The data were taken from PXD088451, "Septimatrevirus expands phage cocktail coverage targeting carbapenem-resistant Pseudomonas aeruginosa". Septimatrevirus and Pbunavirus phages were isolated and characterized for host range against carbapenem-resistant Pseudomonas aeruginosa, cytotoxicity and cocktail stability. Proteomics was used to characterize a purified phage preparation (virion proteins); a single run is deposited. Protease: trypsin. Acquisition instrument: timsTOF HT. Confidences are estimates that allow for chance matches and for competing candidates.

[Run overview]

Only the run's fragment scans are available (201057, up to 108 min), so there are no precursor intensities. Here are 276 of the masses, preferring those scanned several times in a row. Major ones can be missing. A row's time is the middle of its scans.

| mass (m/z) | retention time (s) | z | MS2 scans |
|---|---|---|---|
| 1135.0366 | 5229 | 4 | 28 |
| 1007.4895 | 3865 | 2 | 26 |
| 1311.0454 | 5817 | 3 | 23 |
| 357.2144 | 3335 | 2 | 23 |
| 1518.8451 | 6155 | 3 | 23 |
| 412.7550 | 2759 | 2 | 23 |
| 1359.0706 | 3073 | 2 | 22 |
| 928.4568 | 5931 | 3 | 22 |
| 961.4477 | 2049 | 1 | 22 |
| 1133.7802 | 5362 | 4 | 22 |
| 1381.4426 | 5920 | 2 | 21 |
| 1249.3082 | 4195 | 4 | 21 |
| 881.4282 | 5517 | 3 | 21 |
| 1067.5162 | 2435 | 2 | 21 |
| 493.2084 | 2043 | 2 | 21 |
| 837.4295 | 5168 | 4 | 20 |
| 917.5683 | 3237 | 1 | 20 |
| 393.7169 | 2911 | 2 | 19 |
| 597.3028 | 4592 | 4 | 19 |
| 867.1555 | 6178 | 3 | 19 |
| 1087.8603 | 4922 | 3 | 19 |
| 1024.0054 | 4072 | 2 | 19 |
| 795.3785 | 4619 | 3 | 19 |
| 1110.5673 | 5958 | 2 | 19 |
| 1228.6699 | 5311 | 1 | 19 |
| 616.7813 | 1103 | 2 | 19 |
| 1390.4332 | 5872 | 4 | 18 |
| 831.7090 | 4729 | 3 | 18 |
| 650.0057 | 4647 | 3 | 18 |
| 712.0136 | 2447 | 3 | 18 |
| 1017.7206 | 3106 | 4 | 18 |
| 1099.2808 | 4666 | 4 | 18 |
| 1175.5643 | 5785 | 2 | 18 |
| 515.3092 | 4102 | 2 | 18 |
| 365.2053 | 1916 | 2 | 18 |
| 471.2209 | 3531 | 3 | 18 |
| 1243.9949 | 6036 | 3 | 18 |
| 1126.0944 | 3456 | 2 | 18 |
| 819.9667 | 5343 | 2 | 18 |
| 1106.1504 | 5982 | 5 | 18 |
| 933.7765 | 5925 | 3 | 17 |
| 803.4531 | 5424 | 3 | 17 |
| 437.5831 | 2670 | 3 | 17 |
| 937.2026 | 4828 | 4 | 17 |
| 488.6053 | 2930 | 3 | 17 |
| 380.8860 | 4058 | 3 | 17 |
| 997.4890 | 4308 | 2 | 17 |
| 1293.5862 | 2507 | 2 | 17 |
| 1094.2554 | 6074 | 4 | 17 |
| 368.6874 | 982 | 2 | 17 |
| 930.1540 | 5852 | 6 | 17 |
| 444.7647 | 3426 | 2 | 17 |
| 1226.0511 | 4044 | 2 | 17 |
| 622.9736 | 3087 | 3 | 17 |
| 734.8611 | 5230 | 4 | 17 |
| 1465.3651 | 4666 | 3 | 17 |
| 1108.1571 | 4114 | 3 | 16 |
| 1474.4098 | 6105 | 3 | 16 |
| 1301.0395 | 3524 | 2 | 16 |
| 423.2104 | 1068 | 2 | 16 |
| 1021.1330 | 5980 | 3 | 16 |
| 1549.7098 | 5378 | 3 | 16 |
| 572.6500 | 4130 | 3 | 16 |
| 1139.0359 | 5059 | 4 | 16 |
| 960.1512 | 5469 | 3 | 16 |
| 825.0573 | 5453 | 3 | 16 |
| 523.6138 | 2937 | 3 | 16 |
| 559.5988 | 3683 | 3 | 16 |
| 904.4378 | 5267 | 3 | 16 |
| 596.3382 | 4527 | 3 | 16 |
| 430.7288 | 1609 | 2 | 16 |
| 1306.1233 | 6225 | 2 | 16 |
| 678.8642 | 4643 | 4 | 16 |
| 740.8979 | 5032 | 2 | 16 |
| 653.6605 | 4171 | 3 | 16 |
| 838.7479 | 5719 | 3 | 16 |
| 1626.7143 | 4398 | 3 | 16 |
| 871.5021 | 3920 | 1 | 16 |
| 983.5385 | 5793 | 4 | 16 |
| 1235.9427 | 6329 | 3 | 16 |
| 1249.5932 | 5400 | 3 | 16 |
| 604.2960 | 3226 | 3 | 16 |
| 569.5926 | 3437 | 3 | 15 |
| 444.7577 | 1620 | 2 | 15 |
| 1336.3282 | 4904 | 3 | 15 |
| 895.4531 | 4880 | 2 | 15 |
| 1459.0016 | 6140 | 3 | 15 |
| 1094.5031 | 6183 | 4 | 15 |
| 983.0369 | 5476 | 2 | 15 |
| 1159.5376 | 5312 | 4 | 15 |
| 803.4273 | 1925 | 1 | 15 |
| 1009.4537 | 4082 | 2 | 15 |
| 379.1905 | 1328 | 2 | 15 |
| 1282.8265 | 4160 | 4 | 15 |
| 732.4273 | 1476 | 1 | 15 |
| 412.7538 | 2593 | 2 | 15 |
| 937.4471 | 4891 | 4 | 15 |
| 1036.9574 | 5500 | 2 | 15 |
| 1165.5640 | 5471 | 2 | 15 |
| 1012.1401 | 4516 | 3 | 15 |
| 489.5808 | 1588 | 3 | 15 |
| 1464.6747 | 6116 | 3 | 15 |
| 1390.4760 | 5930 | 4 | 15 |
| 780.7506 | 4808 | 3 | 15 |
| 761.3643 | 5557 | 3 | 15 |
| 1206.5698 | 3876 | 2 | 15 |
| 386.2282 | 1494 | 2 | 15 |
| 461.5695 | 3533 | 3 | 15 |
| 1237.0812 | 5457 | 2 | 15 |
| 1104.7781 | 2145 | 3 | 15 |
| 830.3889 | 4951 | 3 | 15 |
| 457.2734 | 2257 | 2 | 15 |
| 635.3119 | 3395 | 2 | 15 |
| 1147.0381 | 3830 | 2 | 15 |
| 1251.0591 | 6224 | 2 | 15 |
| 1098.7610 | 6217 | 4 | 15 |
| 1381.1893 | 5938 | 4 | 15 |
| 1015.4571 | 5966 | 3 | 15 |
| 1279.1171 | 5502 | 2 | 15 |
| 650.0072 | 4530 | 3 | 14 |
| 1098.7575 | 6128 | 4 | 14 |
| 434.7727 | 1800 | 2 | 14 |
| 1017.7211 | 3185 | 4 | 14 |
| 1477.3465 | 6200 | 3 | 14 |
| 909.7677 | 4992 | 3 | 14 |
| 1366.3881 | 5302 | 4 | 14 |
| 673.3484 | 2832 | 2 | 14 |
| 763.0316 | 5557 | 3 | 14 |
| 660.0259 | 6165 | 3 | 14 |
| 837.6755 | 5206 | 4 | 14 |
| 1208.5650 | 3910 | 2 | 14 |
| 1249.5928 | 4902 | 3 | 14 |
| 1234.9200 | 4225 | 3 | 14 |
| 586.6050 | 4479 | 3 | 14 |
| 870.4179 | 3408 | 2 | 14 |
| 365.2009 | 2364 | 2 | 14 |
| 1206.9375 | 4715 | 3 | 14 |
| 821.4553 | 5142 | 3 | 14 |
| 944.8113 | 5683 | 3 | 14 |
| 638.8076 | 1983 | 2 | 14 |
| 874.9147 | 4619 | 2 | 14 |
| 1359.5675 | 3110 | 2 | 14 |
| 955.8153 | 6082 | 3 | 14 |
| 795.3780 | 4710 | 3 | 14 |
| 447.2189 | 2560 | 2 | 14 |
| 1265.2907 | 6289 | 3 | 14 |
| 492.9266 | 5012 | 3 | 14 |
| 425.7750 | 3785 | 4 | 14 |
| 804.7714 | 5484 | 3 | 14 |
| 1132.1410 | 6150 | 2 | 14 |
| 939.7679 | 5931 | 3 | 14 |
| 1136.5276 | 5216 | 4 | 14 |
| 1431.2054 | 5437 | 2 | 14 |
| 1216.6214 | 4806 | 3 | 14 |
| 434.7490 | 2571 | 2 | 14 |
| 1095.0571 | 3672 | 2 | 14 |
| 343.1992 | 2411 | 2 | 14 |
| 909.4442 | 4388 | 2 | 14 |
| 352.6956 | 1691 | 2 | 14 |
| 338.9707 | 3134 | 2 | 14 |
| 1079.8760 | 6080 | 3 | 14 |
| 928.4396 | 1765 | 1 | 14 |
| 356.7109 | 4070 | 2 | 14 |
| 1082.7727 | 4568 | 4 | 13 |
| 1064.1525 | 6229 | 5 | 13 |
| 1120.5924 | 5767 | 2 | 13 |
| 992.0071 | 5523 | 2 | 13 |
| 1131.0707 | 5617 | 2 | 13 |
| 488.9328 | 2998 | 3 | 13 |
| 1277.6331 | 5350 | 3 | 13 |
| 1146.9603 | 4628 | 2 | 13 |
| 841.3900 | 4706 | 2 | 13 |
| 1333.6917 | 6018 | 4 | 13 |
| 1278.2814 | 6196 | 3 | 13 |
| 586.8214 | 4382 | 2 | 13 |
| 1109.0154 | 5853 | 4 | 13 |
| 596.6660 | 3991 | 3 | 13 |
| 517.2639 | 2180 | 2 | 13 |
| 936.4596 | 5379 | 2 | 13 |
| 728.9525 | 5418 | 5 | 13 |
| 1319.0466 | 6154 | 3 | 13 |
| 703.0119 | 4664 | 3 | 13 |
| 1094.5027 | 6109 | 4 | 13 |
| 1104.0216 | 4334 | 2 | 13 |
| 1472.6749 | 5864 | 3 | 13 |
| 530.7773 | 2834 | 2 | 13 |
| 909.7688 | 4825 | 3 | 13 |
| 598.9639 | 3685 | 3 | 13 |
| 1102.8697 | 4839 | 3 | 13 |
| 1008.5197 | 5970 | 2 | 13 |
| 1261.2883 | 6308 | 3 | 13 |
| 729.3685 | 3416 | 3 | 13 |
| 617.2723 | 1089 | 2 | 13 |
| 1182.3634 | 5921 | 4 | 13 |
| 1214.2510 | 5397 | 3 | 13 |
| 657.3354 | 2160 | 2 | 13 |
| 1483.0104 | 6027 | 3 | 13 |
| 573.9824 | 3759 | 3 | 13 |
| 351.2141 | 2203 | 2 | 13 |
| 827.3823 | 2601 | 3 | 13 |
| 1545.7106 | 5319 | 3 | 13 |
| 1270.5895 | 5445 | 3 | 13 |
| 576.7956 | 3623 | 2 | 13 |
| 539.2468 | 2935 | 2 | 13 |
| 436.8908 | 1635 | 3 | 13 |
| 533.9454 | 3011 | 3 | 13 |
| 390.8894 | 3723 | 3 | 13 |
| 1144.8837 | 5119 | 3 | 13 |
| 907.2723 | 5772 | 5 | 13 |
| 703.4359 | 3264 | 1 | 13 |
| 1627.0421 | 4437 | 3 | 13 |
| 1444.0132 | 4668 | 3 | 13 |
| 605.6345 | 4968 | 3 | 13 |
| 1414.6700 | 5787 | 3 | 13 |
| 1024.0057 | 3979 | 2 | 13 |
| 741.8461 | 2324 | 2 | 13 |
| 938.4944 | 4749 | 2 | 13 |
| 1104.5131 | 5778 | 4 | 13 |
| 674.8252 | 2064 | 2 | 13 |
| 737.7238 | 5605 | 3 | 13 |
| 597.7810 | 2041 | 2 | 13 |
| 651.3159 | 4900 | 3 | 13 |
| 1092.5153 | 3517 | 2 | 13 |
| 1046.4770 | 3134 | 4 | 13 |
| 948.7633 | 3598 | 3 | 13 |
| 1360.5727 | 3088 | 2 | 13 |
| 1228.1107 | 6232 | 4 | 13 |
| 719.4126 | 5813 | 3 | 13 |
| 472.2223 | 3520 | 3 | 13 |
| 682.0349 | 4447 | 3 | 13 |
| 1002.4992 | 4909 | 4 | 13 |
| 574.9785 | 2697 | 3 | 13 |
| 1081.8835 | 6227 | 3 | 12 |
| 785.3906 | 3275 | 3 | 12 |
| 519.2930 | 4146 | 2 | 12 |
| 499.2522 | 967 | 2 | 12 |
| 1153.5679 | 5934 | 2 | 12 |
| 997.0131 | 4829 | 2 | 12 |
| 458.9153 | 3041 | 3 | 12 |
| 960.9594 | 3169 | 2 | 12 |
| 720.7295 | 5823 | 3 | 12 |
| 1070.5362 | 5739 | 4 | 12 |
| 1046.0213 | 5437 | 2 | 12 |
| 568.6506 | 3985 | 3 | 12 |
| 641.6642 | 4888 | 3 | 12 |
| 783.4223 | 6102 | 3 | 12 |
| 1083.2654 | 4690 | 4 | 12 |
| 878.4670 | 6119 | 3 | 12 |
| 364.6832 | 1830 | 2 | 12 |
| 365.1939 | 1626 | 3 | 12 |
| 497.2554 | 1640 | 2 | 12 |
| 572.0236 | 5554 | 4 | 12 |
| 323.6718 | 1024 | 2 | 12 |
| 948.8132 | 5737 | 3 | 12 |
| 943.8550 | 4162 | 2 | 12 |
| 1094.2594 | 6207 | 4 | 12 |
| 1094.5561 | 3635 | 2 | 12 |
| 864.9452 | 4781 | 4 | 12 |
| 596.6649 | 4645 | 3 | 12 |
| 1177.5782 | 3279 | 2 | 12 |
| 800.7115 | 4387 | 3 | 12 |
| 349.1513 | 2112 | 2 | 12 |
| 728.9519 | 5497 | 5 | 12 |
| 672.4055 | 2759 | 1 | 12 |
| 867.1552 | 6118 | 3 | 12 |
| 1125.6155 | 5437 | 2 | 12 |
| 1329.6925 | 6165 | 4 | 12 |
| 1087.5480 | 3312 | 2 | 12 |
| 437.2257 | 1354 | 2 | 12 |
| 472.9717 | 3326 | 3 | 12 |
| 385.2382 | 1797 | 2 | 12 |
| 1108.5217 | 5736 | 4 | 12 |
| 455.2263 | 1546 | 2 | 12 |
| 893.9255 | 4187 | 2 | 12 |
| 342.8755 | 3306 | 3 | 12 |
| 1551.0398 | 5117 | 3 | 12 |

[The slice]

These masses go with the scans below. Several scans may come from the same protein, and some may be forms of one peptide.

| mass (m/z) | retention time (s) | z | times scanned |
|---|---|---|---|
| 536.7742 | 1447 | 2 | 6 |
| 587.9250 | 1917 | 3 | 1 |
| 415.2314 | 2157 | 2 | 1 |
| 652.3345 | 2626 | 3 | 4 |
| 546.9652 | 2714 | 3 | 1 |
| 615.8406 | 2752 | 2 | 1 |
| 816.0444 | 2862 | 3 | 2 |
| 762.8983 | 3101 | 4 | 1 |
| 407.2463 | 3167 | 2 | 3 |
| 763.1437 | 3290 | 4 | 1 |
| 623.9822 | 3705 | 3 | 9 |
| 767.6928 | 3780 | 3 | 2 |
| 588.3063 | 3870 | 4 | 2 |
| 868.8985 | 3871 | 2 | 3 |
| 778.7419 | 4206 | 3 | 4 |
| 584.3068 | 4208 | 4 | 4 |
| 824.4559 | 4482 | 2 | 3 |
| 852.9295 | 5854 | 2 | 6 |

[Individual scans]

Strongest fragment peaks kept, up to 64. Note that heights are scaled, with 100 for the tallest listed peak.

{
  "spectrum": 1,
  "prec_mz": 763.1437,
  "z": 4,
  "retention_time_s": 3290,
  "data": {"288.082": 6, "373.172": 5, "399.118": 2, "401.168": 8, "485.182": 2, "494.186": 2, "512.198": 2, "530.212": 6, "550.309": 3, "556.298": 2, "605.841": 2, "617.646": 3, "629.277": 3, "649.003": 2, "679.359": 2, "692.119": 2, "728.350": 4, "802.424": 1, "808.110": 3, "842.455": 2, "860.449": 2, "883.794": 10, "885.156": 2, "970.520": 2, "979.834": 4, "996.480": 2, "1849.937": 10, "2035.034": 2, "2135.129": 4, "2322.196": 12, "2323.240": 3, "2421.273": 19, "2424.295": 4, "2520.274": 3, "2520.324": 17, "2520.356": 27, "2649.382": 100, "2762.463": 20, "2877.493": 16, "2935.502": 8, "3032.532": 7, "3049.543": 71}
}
Assignment: N(deam)GDIEVVTSVGKPAYYEQKPAPDKDVTK
Confidence: high
Interpreted peaks: {"y7+": 802.424, "y9+": 970.520, "y16+": 1849.937, "y18+": 2035.034, "y21+": 2322.196, "y22+": 2421.273, "y23+": 2520.324, "y24+": 2649.382, "y24+++": 883.794, "y25+": 2762.463, "y26+": 2877.493, "b3+": 288.082, "b4+": 401.168, "b5+": 530.212, "b6+": 629.277, "b7+": 728.350, "b5-H2O+": 512.198, "a4+": 373.172, "precursor+": 3049.543}

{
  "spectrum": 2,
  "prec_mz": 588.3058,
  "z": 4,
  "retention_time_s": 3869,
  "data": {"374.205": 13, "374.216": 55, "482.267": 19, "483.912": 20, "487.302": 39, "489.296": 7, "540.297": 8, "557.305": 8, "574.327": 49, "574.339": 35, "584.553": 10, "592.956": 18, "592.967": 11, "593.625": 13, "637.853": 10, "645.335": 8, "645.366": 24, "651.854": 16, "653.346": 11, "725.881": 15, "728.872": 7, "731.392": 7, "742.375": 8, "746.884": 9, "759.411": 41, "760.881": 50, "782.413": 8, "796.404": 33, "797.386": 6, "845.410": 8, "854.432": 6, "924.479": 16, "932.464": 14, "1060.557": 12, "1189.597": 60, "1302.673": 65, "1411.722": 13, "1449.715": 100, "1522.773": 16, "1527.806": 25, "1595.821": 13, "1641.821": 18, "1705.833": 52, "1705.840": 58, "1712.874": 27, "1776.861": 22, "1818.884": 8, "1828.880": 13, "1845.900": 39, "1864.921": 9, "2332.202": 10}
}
Assignment: RPDILEAEHQLM(ox)AANASIGAAR
Confidence: very high
Interpreted peaks: {"y4+": 374.216, "y5+": 487.302, "y6+": 574.327, "y7+": 645.366, "y8+": 759.411, "y13++": 645.335, "b4+": 482.267, "b8+": 924.479, "b10+": 1189.597, "b11+": 1302.673, "b11++": 651.854, "b12+": 1449.715, "b12+++": 483.912, "b13++": 760.881, "b14++": 796.404, "b15+": 1705.833, "b16+": 1776.861, "b16+++": 592.956, "b17++": 932.464, "y6-NH3+": 557.305, "y8-NH3+": 742.375, "b16-CH4SO+": 1712.874, "b17-H2O+": 1845.900}

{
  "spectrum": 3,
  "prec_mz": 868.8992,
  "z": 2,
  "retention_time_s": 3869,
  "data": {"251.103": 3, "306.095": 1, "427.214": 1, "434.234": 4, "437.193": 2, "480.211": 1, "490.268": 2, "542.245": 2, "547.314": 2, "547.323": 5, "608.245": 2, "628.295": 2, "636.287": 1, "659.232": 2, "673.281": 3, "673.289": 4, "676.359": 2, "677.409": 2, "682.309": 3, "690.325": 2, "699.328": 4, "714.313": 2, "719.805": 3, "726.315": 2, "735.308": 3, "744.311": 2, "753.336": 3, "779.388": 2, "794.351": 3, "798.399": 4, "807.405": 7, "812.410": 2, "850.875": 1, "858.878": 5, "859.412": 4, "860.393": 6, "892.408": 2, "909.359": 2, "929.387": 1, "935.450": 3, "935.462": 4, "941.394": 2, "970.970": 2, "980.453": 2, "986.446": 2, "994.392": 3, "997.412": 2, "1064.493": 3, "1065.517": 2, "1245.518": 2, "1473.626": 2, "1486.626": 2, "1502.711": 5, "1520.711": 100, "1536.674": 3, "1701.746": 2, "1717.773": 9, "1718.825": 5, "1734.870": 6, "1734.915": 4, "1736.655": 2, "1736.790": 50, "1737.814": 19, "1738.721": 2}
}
Assignment: SEPLDMEQMEITASR
Confidence: very high
Interpreted peaks: {"y4+": 434.234, "y5+": 547.323, "y6+": 676.359, "y7+": 807.405, "y8+": 935.462, "y9+": 1064.493, "y13+": 1520.711, "b4+": 427.214, "b5+": 542.245, "b6+": 673.289, "y13-H2O+": 1502.711, "precursor-NH3++": 860.393, "precursor+": 1736.790, "PLDMEQ internal": 714.313}

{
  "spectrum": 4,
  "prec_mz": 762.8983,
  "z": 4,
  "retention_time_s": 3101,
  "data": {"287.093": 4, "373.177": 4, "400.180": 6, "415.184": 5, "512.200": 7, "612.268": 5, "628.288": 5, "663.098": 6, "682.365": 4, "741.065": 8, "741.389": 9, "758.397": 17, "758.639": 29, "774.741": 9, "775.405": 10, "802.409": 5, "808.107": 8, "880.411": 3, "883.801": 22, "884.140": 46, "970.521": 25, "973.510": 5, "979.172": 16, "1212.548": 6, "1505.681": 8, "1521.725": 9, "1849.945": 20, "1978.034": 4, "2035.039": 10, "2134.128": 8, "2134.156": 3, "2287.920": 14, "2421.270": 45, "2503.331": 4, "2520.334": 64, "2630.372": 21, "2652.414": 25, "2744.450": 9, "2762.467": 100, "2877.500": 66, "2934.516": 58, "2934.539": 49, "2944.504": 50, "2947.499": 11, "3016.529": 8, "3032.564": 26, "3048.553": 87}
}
Against scan 1, the neutral mass is about 0.98 Da lighter. The peaks in common include scan 1's y9+, y16+, y18+, y22+, y23+, y24+++, y25+ and y26+. Shifted by that mass: that scan's b4+ to 400.180, b6+ to 628.288.
Assignment: NGDIEVVTSVGKPAYYEQKPAPDKDVTK
Confidence: high
Interpreted peaks: {"y9+": 970.521, "y16+": 1849.945, "y17+": 1978.034, "y18+": 2035.039, "y19+": 2134.128, "y20+++": 741.065, "y21+++": 774.741, "y22+": 2421.270, "y23+": 2520.334, "y24+++": 883.801, "y25+": 2762.467, "y26+": 2877.500, "y27+": 2934.516, "b4+": 400.180, "b6+": 628.288, "y23-NH3+": 2503.331, "y25-H2O+": 2744.450, "b5-NH3+": 512.200, "precursor-H2O++++": 758.397, "precursor-NH3++++": 758.639, "precursor+": 3048.553, "GDIE internal": 415.184, "y24+++ isotope": 884.140}

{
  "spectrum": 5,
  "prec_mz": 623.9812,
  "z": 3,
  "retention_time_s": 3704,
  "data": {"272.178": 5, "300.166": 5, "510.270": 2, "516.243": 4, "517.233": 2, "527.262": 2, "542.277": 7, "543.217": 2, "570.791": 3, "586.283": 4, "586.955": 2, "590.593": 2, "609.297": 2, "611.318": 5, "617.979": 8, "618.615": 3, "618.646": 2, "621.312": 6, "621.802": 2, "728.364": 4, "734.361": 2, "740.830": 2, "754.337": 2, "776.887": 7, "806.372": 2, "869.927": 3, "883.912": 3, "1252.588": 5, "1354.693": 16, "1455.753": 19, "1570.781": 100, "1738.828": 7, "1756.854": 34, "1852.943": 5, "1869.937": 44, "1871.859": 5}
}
Assignment: LWDTLTGHEAQAAESLK
Confidence: very high
Interpreted peaks: {"y10++": 542.277, "y11++": 570.791, "y12++": 621.312, "y13+": 1354.693, "y14+": 1455.753, "y14++": 728.364, "y15+": 1570.781, "y16+": 1756.854, "b2+": 300.166, "b4+": 516.243, "b9++": 527.262, "b11+": 1252.588, "y15-H2O++": 776.887, "y16-H2O+": 1738.828, "y16-H2O++": 869.927, "b5-H2O+": 611.318, "a2+": 272.178, "precursor-H2O+++": 617.979, "precursor+": 1869.937}

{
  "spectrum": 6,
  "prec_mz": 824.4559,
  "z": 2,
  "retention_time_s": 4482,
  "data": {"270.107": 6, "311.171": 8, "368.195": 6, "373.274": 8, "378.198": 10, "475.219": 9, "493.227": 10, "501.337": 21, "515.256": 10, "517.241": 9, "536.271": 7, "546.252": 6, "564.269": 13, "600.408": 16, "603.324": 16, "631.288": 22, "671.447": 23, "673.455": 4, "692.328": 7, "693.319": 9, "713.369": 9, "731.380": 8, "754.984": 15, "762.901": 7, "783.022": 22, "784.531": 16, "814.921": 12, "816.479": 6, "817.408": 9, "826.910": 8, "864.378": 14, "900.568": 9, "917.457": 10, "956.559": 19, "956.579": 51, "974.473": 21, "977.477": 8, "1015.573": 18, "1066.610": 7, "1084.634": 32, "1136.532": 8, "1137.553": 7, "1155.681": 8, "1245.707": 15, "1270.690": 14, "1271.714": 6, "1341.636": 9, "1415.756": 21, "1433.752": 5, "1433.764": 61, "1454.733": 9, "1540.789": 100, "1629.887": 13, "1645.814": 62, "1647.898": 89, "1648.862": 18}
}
Assignment: TLYDAQGDLAVQIIK
Confidence: very high
Interpreted peaks: {"y3+": 373.274, "y4+": 501.337, "y5+": 600.408, "y6+": 671.447, "y7+": 784.531, "y9+": 956.579, "y10+": 1084.634, "y11+": 1155.681, "y12+": 1270.690, "y13+": 1433.764, "b3+": 378.198, "b4+": 493.227, "b5+": 564.269, "b6+": 692.328, "b8+": 864.378, "b9+": 977.477, "y10-H2O+": 1066.610, "y13-H2O+": 1415.756, "b4-H2O+": 475.219, "b5-H2O+": 546.252, "a5+": 536.271, "precursor+": 1647.898}

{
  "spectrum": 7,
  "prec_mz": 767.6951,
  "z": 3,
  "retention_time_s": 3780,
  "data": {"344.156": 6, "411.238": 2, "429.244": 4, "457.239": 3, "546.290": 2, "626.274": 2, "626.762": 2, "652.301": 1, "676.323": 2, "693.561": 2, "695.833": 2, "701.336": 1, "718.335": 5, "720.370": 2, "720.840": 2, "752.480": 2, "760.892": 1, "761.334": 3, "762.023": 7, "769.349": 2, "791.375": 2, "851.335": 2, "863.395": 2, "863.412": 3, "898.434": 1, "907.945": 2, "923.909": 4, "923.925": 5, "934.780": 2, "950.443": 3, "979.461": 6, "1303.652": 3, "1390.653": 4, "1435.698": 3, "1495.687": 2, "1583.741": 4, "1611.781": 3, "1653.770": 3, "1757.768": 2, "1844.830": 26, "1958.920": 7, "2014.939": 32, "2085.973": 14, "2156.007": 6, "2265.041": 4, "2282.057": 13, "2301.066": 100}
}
Assignment: SGAAGIDFFK(cam)QGDSGSAADDLSK
Confidence: very low
Interpreted peaks: {"y9+": 863.412, "y10+": 950.443, "y14++": 718.335, "y17+": 1844.830, "y18++": 979.461, "y19+": 2014.939, "y20+": 2085.973, "b5+": 344.156, "b6+": 457.239, "b13++": 676.323, "b15+": 1495.687, "a6+": 429.244, "precursor-NH3+++": 762.023, "precursor+": 2301.066}

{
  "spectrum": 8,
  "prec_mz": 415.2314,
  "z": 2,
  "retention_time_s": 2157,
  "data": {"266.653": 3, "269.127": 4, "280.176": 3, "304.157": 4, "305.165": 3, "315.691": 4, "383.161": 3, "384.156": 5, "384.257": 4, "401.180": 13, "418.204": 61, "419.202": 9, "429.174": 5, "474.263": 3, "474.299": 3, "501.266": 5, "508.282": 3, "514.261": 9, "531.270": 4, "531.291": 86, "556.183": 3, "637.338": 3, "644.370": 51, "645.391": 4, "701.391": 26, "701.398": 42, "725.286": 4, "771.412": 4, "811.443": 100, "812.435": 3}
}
Assignment: QGLLNER
Confidence: high
Interpreted peaks: {"y2+": 304.157, "y3+": 418.204, "y4+": 531.291, "y5+": 644.370, "y6+": 701.391, "y3-NH3+": 401.180, "y4-NH3+": 514.261, "b5-H2O+": 508.282, "b6-H2O+": 637.338}

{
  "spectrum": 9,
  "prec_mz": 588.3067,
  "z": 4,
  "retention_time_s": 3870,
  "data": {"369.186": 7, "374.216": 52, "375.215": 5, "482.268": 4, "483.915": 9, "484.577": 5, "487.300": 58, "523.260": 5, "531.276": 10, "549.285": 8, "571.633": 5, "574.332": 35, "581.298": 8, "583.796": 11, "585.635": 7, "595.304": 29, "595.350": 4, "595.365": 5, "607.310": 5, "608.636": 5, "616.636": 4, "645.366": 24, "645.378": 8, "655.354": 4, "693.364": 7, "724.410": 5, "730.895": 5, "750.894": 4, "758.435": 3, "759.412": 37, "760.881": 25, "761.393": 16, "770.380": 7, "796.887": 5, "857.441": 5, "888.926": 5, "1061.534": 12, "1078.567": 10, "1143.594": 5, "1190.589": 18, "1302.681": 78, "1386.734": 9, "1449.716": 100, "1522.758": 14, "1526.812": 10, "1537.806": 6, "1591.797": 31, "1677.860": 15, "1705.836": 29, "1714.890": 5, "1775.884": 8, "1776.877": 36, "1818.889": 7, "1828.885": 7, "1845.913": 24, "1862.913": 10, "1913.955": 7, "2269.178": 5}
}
Same precursor as scan 2 and at about the same time. Shared peaks include that scan's b13++, b15+, b16+, y4+, y5+, y6+, y7+ and y8+.
Assignment: RPDILEAEHQLM(ox)AANASIGAAR
Confidence: very high
Interpreted peaks: {"y4+": 374.216, "y5+": 487.300, "y6+": 574.332, "y7+": 645.366, "y8+": 759.412, "y12++": 581.298, "b3+": 369.186, "b4+": 482.268, "b5+": 595.350, "b6+": 724.410, "b9+": 1061.534, "b9++": 531.276, "b10++": 595.304, "b11+": 1302.681, "b12+": 1449.716, "b12+++": 483.915, "b13++": 760.881, "b14+": 1591.797, "b15+": 1705.836, "b16+": 1776.877, "b16++": 888.926, "y12-H2O+": 1143.594, "b17-H2O+": 1845.913, "precursor-H2O++++": 583.796}

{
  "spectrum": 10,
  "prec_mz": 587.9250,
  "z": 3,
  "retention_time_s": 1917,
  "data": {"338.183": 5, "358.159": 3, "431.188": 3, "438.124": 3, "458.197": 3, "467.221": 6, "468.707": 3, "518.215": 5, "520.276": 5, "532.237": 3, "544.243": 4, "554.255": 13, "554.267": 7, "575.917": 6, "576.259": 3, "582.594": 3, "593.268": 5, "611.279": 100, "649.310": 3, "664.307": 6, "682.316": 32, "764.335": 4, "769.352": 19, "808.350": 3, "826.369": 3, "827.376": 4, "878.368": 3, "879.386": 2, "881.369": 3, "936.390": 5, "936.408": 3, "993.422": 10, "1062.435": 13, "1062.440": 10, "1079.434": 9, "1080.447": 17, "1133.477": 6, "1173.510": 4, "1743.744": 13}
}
Assignment: YKVEEDDGGSAGSEYR
Confidence: very high
Interpreted peaks: {"y2+": 338.183, "y3+": 467.221, "y4+": 554.255, "y5+": 611.279, "y6+": 682.316, "y7+": 769.352, "y8+": 826.369, "b4+": 520.276, "b5+": 649.310, "b6+": 764.335, "b7+": 879.386, "b8+": 936.390, "b8++": 468.707, "b9+": 993.422, "b10+": 1080.447, "y5-H2O+": 593.268, "y6-H2O+": 664.307, "y8-H2O+": 808.350, "b7-H2O++": 431.188, "b10-H2O+": 1062.435, "b11-H2O+": 1133.477, "VEE internal": 358.159}

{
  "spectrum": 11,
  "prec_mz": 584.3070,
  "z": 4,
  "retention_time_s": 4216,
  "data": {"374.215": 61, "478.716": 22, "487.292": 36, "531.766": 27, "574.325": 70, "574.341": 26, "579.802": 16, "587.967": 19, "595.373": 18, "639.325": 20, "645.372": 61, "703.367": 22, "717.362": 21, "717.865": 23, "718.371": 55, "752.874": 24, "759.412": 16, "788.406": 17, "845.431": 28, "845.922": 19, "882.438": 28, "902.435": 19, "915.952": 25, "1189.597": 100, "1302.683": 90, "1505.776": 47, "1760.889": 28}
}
Against scan 2, the neutral mass is about 16.00 Da lighter. The peaks in common include that scan's b10+, b11+, y4+, y5+, y6+, y7+ and y8+. Moved by the same mass, divided by the ion's charge: scan 2's b13++ to 752.874, b14++ to 788.406, b16+ to 1760.889.
Assignment: RPDILEAEHQLMAANASIGAAR
Confidence: high
Interpreted peaks: {"y4+": 374.215, "y5+": 487.292, "y6+": 574.325, "y7+": 645.372, "y8+": 759.412, "b10+": 1189.597, "b11+": 1302.683, "b12++": 717.362, "b13++": 752.874, "b14++": 788.406, "b15++": 845.431, "b16+": 1760.889, "b17-NH3++": 915.952, "precursor-H2O++++": 579.802, "b12++ isotope": 717.865}

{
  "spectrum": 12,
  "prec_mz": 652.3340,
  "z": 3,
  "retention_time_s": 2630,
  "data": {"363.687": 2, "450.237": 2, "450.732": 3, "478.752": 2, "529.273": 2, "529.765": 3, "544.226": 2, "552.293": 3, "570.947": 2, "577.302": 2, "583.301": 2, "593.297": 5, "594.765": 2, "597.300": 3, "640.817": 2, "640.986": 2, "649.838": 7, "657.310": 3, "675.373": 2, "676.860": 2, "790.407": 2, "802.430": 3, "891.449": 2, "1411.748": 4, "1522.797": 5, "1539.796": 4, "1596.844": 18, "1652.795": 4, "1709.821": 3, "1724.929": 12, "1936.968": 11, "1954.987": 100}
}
Assignment: DDKGQLLGATGHSVSGEGVK
Confidence: very high
Interpreted peaks: {"y7+": 675.373, "y9++": 450.237, "y10++": 478.752, "y11++": 529.273, "y13++": 593.297, "y14++": 649.838, "y15+": 1411.748, "y16+": 1539.796, "y17+": 1596.844, "y18+": 1724.929, "b5+": 544.226, "b6+": 657.310, "b12++": 597.300, "b13++": 640.817, "b17+": 1652.795, "b18+": 1709.821, "y16-NH3+": 1522.797, "y17-NH3++": 790.407, "precursor+": 1954.987}

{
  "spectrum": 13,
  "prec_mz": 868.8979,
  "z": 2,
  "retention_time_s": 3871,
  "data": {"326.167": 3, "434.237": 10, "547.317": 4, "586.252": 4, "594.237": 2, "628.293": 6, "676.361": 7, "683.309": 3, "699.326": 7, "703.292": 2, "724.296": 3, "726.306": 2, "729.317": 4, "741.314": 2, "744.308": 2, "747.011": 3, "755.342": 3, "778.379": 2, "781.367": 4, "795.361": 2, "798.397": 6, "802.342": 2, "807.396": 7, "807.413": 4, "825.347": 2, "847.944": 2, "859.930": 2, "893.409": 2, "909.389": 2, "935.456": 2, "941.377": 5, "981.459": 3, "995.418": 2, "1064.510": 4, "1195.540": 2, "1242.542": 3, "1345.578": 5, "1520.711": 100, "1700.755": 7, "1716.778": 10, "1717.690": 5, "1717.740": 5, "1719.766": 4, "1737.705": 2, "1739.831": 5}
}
The same precursor as scan 3 and at about the same time. The peaks in common include scan 3's y4+, y5+, y6+, y7+, y8+, y9+ and y13+.
Assignment: SEPLDMEQMEITASR
Confidence: very high
Interpreted peaks: {"y4+": 434.237, "y5+": 547.317, "y6+": 676.361, "y7+": 807.396, "y8+": 935.456, "y9+": 1064.510, "y10+": 1195.540, "y13+": 1520.711, "b7+": 802.342, "PLDME internal": 586.252}

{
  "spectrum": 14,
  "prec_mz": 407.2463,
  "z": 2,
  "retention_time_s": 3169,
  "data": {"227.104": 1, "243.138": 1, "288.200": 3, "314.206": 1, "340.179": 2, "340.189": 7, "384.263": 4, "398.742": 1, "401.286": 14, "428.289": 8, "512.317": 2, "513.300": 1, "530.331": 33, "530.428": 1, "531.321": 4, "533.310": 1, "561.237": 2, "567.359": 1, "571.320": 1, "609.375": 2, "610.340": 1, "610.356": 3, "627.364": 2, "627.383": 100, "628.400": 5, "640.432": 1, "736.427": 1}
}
Assignment: SVPELLR
Confidence: high
Interpreted peaks: {"y2+": 288.200, "y3+": 401.286, "y4+": 530.331, "y5+": 627.383, "y3-NH3+": 384.263, "y4-H2O+": 512.317, "y4-NH3+": 513.300, "y5-H2O+": 609.375, "y5-NH3+": 610.356, "PE internal": 227.104, "PEL internal": 340.189}

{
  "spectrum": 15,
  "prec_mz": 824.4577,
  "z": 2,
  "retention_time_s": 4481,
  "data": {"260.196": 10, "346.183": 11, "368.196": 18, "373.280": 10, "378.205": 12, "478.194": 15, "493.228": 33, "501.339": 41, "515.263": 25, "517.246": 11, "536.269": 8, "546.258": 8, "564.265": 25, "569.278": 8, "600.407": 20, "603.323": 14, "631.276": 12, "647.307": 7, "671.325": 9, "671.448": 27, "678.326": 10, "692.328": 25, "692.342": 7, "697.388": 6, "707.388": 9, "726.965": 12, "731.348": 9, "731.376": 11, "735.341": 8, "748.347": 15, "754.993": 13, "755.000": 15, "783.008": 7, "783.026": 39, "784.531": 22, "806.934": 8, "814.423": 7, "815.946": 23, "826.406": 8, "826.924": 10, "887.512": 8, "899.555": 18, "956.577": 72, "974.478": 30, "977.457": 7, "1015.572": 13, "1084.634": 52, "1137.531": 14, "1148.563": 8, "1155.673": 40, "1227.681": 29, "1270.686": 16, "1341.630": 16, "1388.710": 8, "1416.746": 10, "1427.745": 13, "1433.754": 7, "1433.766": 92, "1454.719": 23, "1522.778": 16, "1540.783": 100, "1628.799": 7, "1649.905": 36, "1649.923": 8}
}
The same precursor as scan 6 and at about the same time. Recurring here: that scan's y5+, y6+, y7+, y9+, y10+, y11+, y12+ and y13+.
Assignment: TLYDAQGDLAVQIIK
Confidence: very high
Interpreted peaks: {"y2+": 260.196, "y3+": 373.280, "y4+": 501.339, "y5+": 600.407, "y6+": 671.448, "y7+": 784.531, "y8+": 899.555, "y9+": 956.577, "y10+": 1084.634, "y11+": 1155.673, "y12+": 1270.686, "y13+": 1433.766, "b3+": 378.205, "b4+": 493.228, "b5+": 564.265, "b6+": 692.328, "b9+": 977.457, "b13+": 1388.710, "y13-NH3+": 1416.746, "b5-H2O+": 546.258, "a5+": 536.269, "precursor-NH3++": 815.946, "YDAQ internal": 478.194}

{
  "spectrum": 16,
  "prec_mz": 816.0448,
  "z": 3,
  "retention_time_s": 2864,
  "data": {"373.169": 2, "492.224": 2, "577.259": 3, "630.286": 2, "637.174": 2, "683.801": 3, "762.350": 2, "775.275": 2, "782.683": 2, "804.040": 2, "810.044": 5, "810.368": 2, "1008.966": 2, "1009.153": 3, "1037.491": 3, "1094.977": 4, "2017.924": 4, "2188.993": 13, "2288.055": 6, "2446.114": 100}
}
Assignment: TGVN(deam)GPYAYRPGTQTAPEYSC(cam)R
Confidence: high
Interpreted peaks: {"y8++": 492.224, "y12++": 683.801, "y17++": 1008.966, "y18++": 1037.491, "y19+": 2188.993, "y19++": 1094.977, "y20+": 2288.055, "b4+": 373.169, "precursor-H2O+++": 810.044, "precursor-NH3+++": 810.368, "precursor+": 2446.114}

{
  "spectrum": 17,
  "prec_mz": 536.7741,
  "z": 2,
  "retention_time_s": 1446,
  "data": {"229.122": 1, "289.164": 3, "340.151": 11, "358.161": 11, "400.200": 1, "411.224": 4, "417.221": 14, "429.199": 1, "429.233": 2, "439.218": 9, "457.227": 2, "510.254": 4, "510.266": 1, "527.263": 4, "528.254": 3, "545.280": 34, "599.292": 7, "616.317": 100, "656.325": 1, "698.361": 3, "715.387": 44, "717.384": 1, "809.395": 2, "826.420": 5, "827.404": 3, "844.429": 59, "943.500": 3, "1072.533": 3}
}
Assignment: EVEVAQQNR
Confidence: very high
Interpreted peaks: {"y2+": 289.164, "y3+": 417.221, "y4+": 545.280, "y5+": 616.317, "y6+": 715.387, "y7+": 844.429, "y8+": 943.500, "b2+": 229.122, "b3+": 358.161, "b4+": 457.227, "b6+": 656.325, "y5-NH3+": 599.292, "y6-NH3+": 698.361, "y7-H2O+": 826.420, "y7-NH3+": 827.404, "b3-H2O+": 340.151, "b4-H2O+": 439.218, "b5-H2O+": 510.254, "a4+": 429.233, "precursor-NH3++": 528.254, "precursor+": 1072.533}

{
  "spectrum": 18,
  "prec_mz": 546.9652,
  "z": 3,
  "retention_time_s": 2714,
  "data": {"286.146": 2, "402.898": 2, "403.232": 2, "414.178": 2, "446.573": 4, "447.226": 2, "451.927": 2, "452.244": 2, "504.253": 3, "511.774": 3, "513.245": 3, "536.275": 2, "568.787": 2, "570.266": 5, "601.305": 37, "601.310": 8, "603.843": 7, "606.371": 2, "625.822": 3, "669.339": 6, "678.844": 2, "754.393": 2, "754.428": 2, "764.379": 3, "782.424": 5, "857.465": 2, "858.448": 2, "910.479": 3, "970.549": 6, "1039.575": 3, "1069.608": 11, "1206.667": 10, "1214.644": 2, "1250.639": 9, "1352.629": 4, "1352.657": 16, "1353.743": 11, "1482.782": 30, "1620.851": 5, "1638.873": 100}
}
Assignment: GVEFHVLQKPGSQGR
Confidence: very high
Interpreted peaks: {"y4+": 447.226, "y5+": 504.253, "y6+": 601.305, "y8+": 857.465, "y9+": 970.549, "y10+": 1069.608, "y11+": 1206.667, "y11++": 603.843, "y12+": 1353.743, "y13+": 1482.782, "b5+": 570.266, "b6+": 669.339, "b7+": 782.424, "b8+": 910.479, "a7+": 754.428, "precursor+": 1638.873, "EFH internal": 414.178, "VEFH internal": 513.245}

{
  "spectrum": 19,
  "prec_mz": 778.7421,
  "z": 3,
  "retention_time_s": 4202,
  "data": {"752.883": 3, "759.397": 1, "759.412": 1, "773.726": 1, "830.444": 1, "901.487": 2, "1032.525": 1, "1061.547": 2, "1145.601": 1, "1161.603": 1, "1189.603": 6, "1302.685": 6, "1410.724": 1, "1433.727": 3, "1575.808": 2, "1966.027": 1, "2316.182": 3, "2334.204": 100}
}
Same neutral mass as scan 11, in a different charge state and at about the same time. The peaks in common include that scan's b10+, b11+, b13++ and y8+.
Assignment: RPDILEAEHQLMAANASIGAAR
Confidence: high
Interpreted peaks: {"y8+": 759.412, "y9+": 830.444, "y10+": 901.487, "y11+": 1032.525, "y12+": 1145.601, "y14+": 1410.724, "y19+": 1966.027, "b9+": 1061.547, "b10+": 1189.603, "b11+": 1302.685, "b12+": 1433.727, "b13++": 752.883, "b14+": 1575.808, "a10+": 1161.603, "precursor+": 2334.204}

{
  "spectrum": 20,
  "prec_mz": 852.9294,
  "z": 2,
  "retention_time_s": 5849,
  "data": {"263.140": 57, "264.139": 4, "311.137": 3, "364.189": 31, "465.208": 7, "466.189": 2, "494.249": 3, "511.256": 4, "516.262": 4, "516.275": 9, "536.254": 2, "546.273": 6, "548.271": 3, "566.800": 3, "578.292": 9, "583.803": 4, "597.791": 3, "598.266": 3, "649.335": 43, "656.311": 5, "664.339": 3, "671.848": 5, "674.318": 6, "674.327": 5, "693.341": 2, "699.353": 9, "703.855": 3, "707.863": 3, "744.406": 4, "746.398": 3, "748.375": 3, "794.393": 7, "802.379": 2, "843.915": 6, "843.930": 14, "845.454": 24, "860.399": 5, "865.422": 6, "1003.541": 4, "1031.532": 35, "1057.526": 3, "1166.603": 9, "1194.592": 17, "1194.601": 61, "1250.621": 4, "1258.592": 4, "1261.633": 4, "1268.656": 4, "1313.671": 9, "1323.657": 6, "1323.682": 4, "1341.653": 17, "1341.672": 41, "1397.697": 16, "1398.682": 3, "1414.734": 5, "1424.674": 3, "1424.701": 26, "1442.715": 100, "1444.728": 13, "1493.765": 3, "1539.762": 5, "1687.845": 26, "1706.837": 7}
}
Assignment: TPEHIAPVWYFTPF
Confidence: very high
Interpreted peaks: {"y2+": 263.140, "y3+": 364.189, "y4+": 511.256, "y5+": 674.318, "y6+": 860.399, "b4+": 465.208, "b5+": 578.292, "b6+": 649.335, "b7+": 746.398, "b8+": 845.454, "b9+": 1031.532, "b9++": 516.275, "b10+": 1194.592, "b10++": 597.791, "b11+": 1341.672, "b12+": 1442.715, "b13+": 1539.762, "y5-H2O+": 656.311, "b11-H2O+": 1323.657, "b12-H2O+": 1424.701, "a9+": 1003.541, "a10+": 1166.603, "a11+": 1313.671, "precursor-H2O++": 843.915, "YF internal": 311.137, "PVWY internal": 546.273, "WYFT internal": 598.266, "PVWYF internal": 693.341, "PVWYFT internal": 794.393}

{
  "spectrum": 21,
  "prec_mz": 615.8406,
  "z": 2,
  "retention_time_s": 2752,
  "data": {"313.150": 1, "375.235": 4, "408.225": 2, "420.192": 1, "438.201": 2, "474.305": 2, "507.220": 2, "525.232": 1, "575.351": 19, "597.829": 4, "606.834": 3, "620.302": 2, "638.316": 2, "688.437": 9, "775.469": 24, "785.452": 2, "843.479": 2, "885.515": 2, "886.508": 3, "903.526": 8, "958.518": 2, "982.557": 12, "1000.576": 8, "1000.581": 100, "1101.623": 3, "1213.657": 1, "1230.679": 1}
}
Assignment: ETPQSITVVTR
Confidence: very high
Interpreted peaks: {"y3+": 375.235, "y4+": 474.305, "y5+": 575.351, "y6+": 688.437, "y7+": 775.469, "y8+": 903.526, "y9+": 1000.576, "y10+": 1101.623, "y8-H2O+": 885.515, "y8-NH3+": 886.508, "y9-H2O+": 982.557, "b4-H2O+": 438.201, "b5-H2O+": 525.232, "b6-H2O+": 638.316, "precursor-H2O++": 606.834, "PQS internal": 313.150}

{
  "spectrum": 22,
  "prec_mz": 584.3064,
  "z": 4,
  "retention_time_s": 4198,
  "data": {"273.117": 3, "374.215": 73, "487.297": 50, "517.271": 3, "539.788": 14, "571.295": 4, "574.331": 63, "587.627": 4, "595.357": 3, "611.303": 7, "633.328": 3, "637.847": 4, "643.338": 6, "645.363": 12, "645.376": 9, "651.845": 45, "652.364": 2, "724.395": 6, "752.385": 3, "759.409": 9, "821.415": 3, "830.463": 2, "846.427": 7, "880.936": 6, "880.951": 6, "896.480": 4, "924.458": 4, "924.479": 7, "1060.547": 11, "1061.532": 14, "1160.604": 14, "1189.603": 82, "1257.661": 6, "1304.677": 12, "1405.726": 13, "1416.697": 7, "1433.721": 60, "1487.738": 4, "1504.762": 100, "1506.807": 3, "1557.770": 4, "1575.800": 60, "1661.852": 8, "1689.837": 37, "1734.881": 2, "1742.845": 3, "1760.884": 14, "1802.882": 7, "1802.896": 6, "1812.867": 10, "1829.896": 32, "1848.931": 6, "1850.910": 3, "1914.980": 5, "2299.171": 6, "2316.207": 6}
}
The same precursor as scan 11 and at about the same time. The peaks in common include scan 11's b10+, b16+, y4+, y5+, y6+, y7+ and y8+.
Assignment: RPDILEAEHQLMAANASIGAAR
Confidence: very high
Interpreted peaks: {"y4+": 374.215, "y5+": 487.297, "y6+": 574.331, "y7+": 645.363, "y8+": 759.409, "y9+": 830.463, "b5+": 595.357, "b6+": 724.395, "b8+": 924.479, "b9+": 1061.532, "b10+": 1189.603, "b11++": 651.845, "b12+": 1433.721, "b13+": 1504.762, "b14+": 1575.800, "b15+": 1689.837, "b16+": 1760.884, "b16++": 880.936, "b16+++": 587.627, "b17++": 924.458, "b11-NH3++": 643.338, "b12-NH3+": 1416.697, "b13-NH3+": 1487.738, "b14-H2O+": 1557.770, "b16-H2O+": 1742.845, "b17-H2O+": 1829.896, "a8+": 896.480, "a12+": 1405.726, "a15+": 1661.852}

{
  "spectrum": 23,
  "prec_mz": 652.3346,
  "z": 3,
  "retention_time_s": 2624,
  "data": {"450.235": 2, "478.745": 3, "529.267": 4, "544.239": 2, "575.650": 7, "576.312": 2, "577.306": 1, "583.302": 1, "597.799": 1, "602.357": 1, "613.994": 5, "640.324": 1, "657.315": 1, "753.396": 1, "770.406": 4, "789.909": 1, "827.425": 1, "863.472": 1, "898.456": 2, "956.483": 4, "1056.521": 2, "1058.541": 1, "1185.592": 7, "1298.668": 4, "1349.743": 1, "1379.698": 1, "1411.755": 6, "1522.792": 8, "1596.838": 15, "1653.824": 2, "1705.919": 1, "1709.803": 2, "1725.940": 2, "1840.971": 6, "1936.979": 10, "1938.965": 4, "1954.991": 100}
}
The same precursor as scan 12 and at about the same time. Recurring here: scan 12's b5+, b6+, b18+, y9++, y10++, y11++, y15+ and y17+.
Assignment: DDKGQLLGATGHSVSGEGVK
Confidence: very high
Interpreted peaks: {"y9++": 450.235, "y10+": 956.483, "y10++": 478.745, "y11++": 529.267, "y13+": 1185.592, "y14+": 1298.668, "y15+": 1411.755, "y17+": 1596.838, "y18+++": 575.650, "y19+++": 613.994, "b5+": 544.239, "b6+": 657.315, "b7+": 770.406, "b8+": 827.425, "b9+": 898.456, "b11+": 1056.521, "b14+": 1379.698, "b18+": 1709.803, "y16-NH3+": 1522.792, "y17-H2O++": 789.909, "precursor+": 1954.991}

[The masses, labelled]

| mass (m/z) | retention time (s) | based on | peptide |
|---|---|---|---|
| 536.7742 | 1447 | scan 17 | EVEVAQQNR |
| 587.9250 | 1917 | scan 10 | YKVEEDDGGSAGSEYR |
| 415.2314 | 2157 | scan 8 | QGLLNER |
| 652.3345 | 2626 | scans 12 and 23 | DDKGQLLGATGHSVSGEGVK |
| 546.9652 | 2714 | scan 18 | GVEFHVLQKPGSQGR |
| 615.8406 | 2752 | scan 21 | ETPQSITVVTR |
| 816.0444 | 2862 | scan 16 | TGVN(deam)GPYAYRPGTQTAPEYSC(cam)R |
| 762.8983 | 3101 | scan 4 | NGDIEVVTSVGKPAYYEQKPAPDKDVTK |
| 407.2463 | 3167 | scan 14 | SVPELLR |
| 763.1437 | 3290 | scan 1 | N(deam)GDIEVVTSVGKPAYYEQKPAPDKDVTK |
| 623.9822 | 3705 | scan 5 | LWDTLTGHEAQAAESLK |
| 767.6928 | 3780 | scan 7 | SGAAGIDFFK(cam)QGDSGSAADDLSK (only a guess) |
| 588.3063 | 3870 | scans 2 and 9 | RPDILEAEHQLM(ox)AANASIGAAR |
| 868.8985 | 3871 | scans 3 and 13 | SEPLDMEQMEITASR |
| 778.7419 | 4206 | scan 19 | RPDILEAEHQLMAANASIGAAR |
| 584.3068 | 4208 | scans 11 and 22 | RPDILEAEHQLMAANASIGAAR |
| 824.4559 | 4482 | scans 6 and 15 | TLYDAQGDLAVQIIK |
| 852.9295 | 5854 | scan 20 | TPEHIAPVWYFTPF |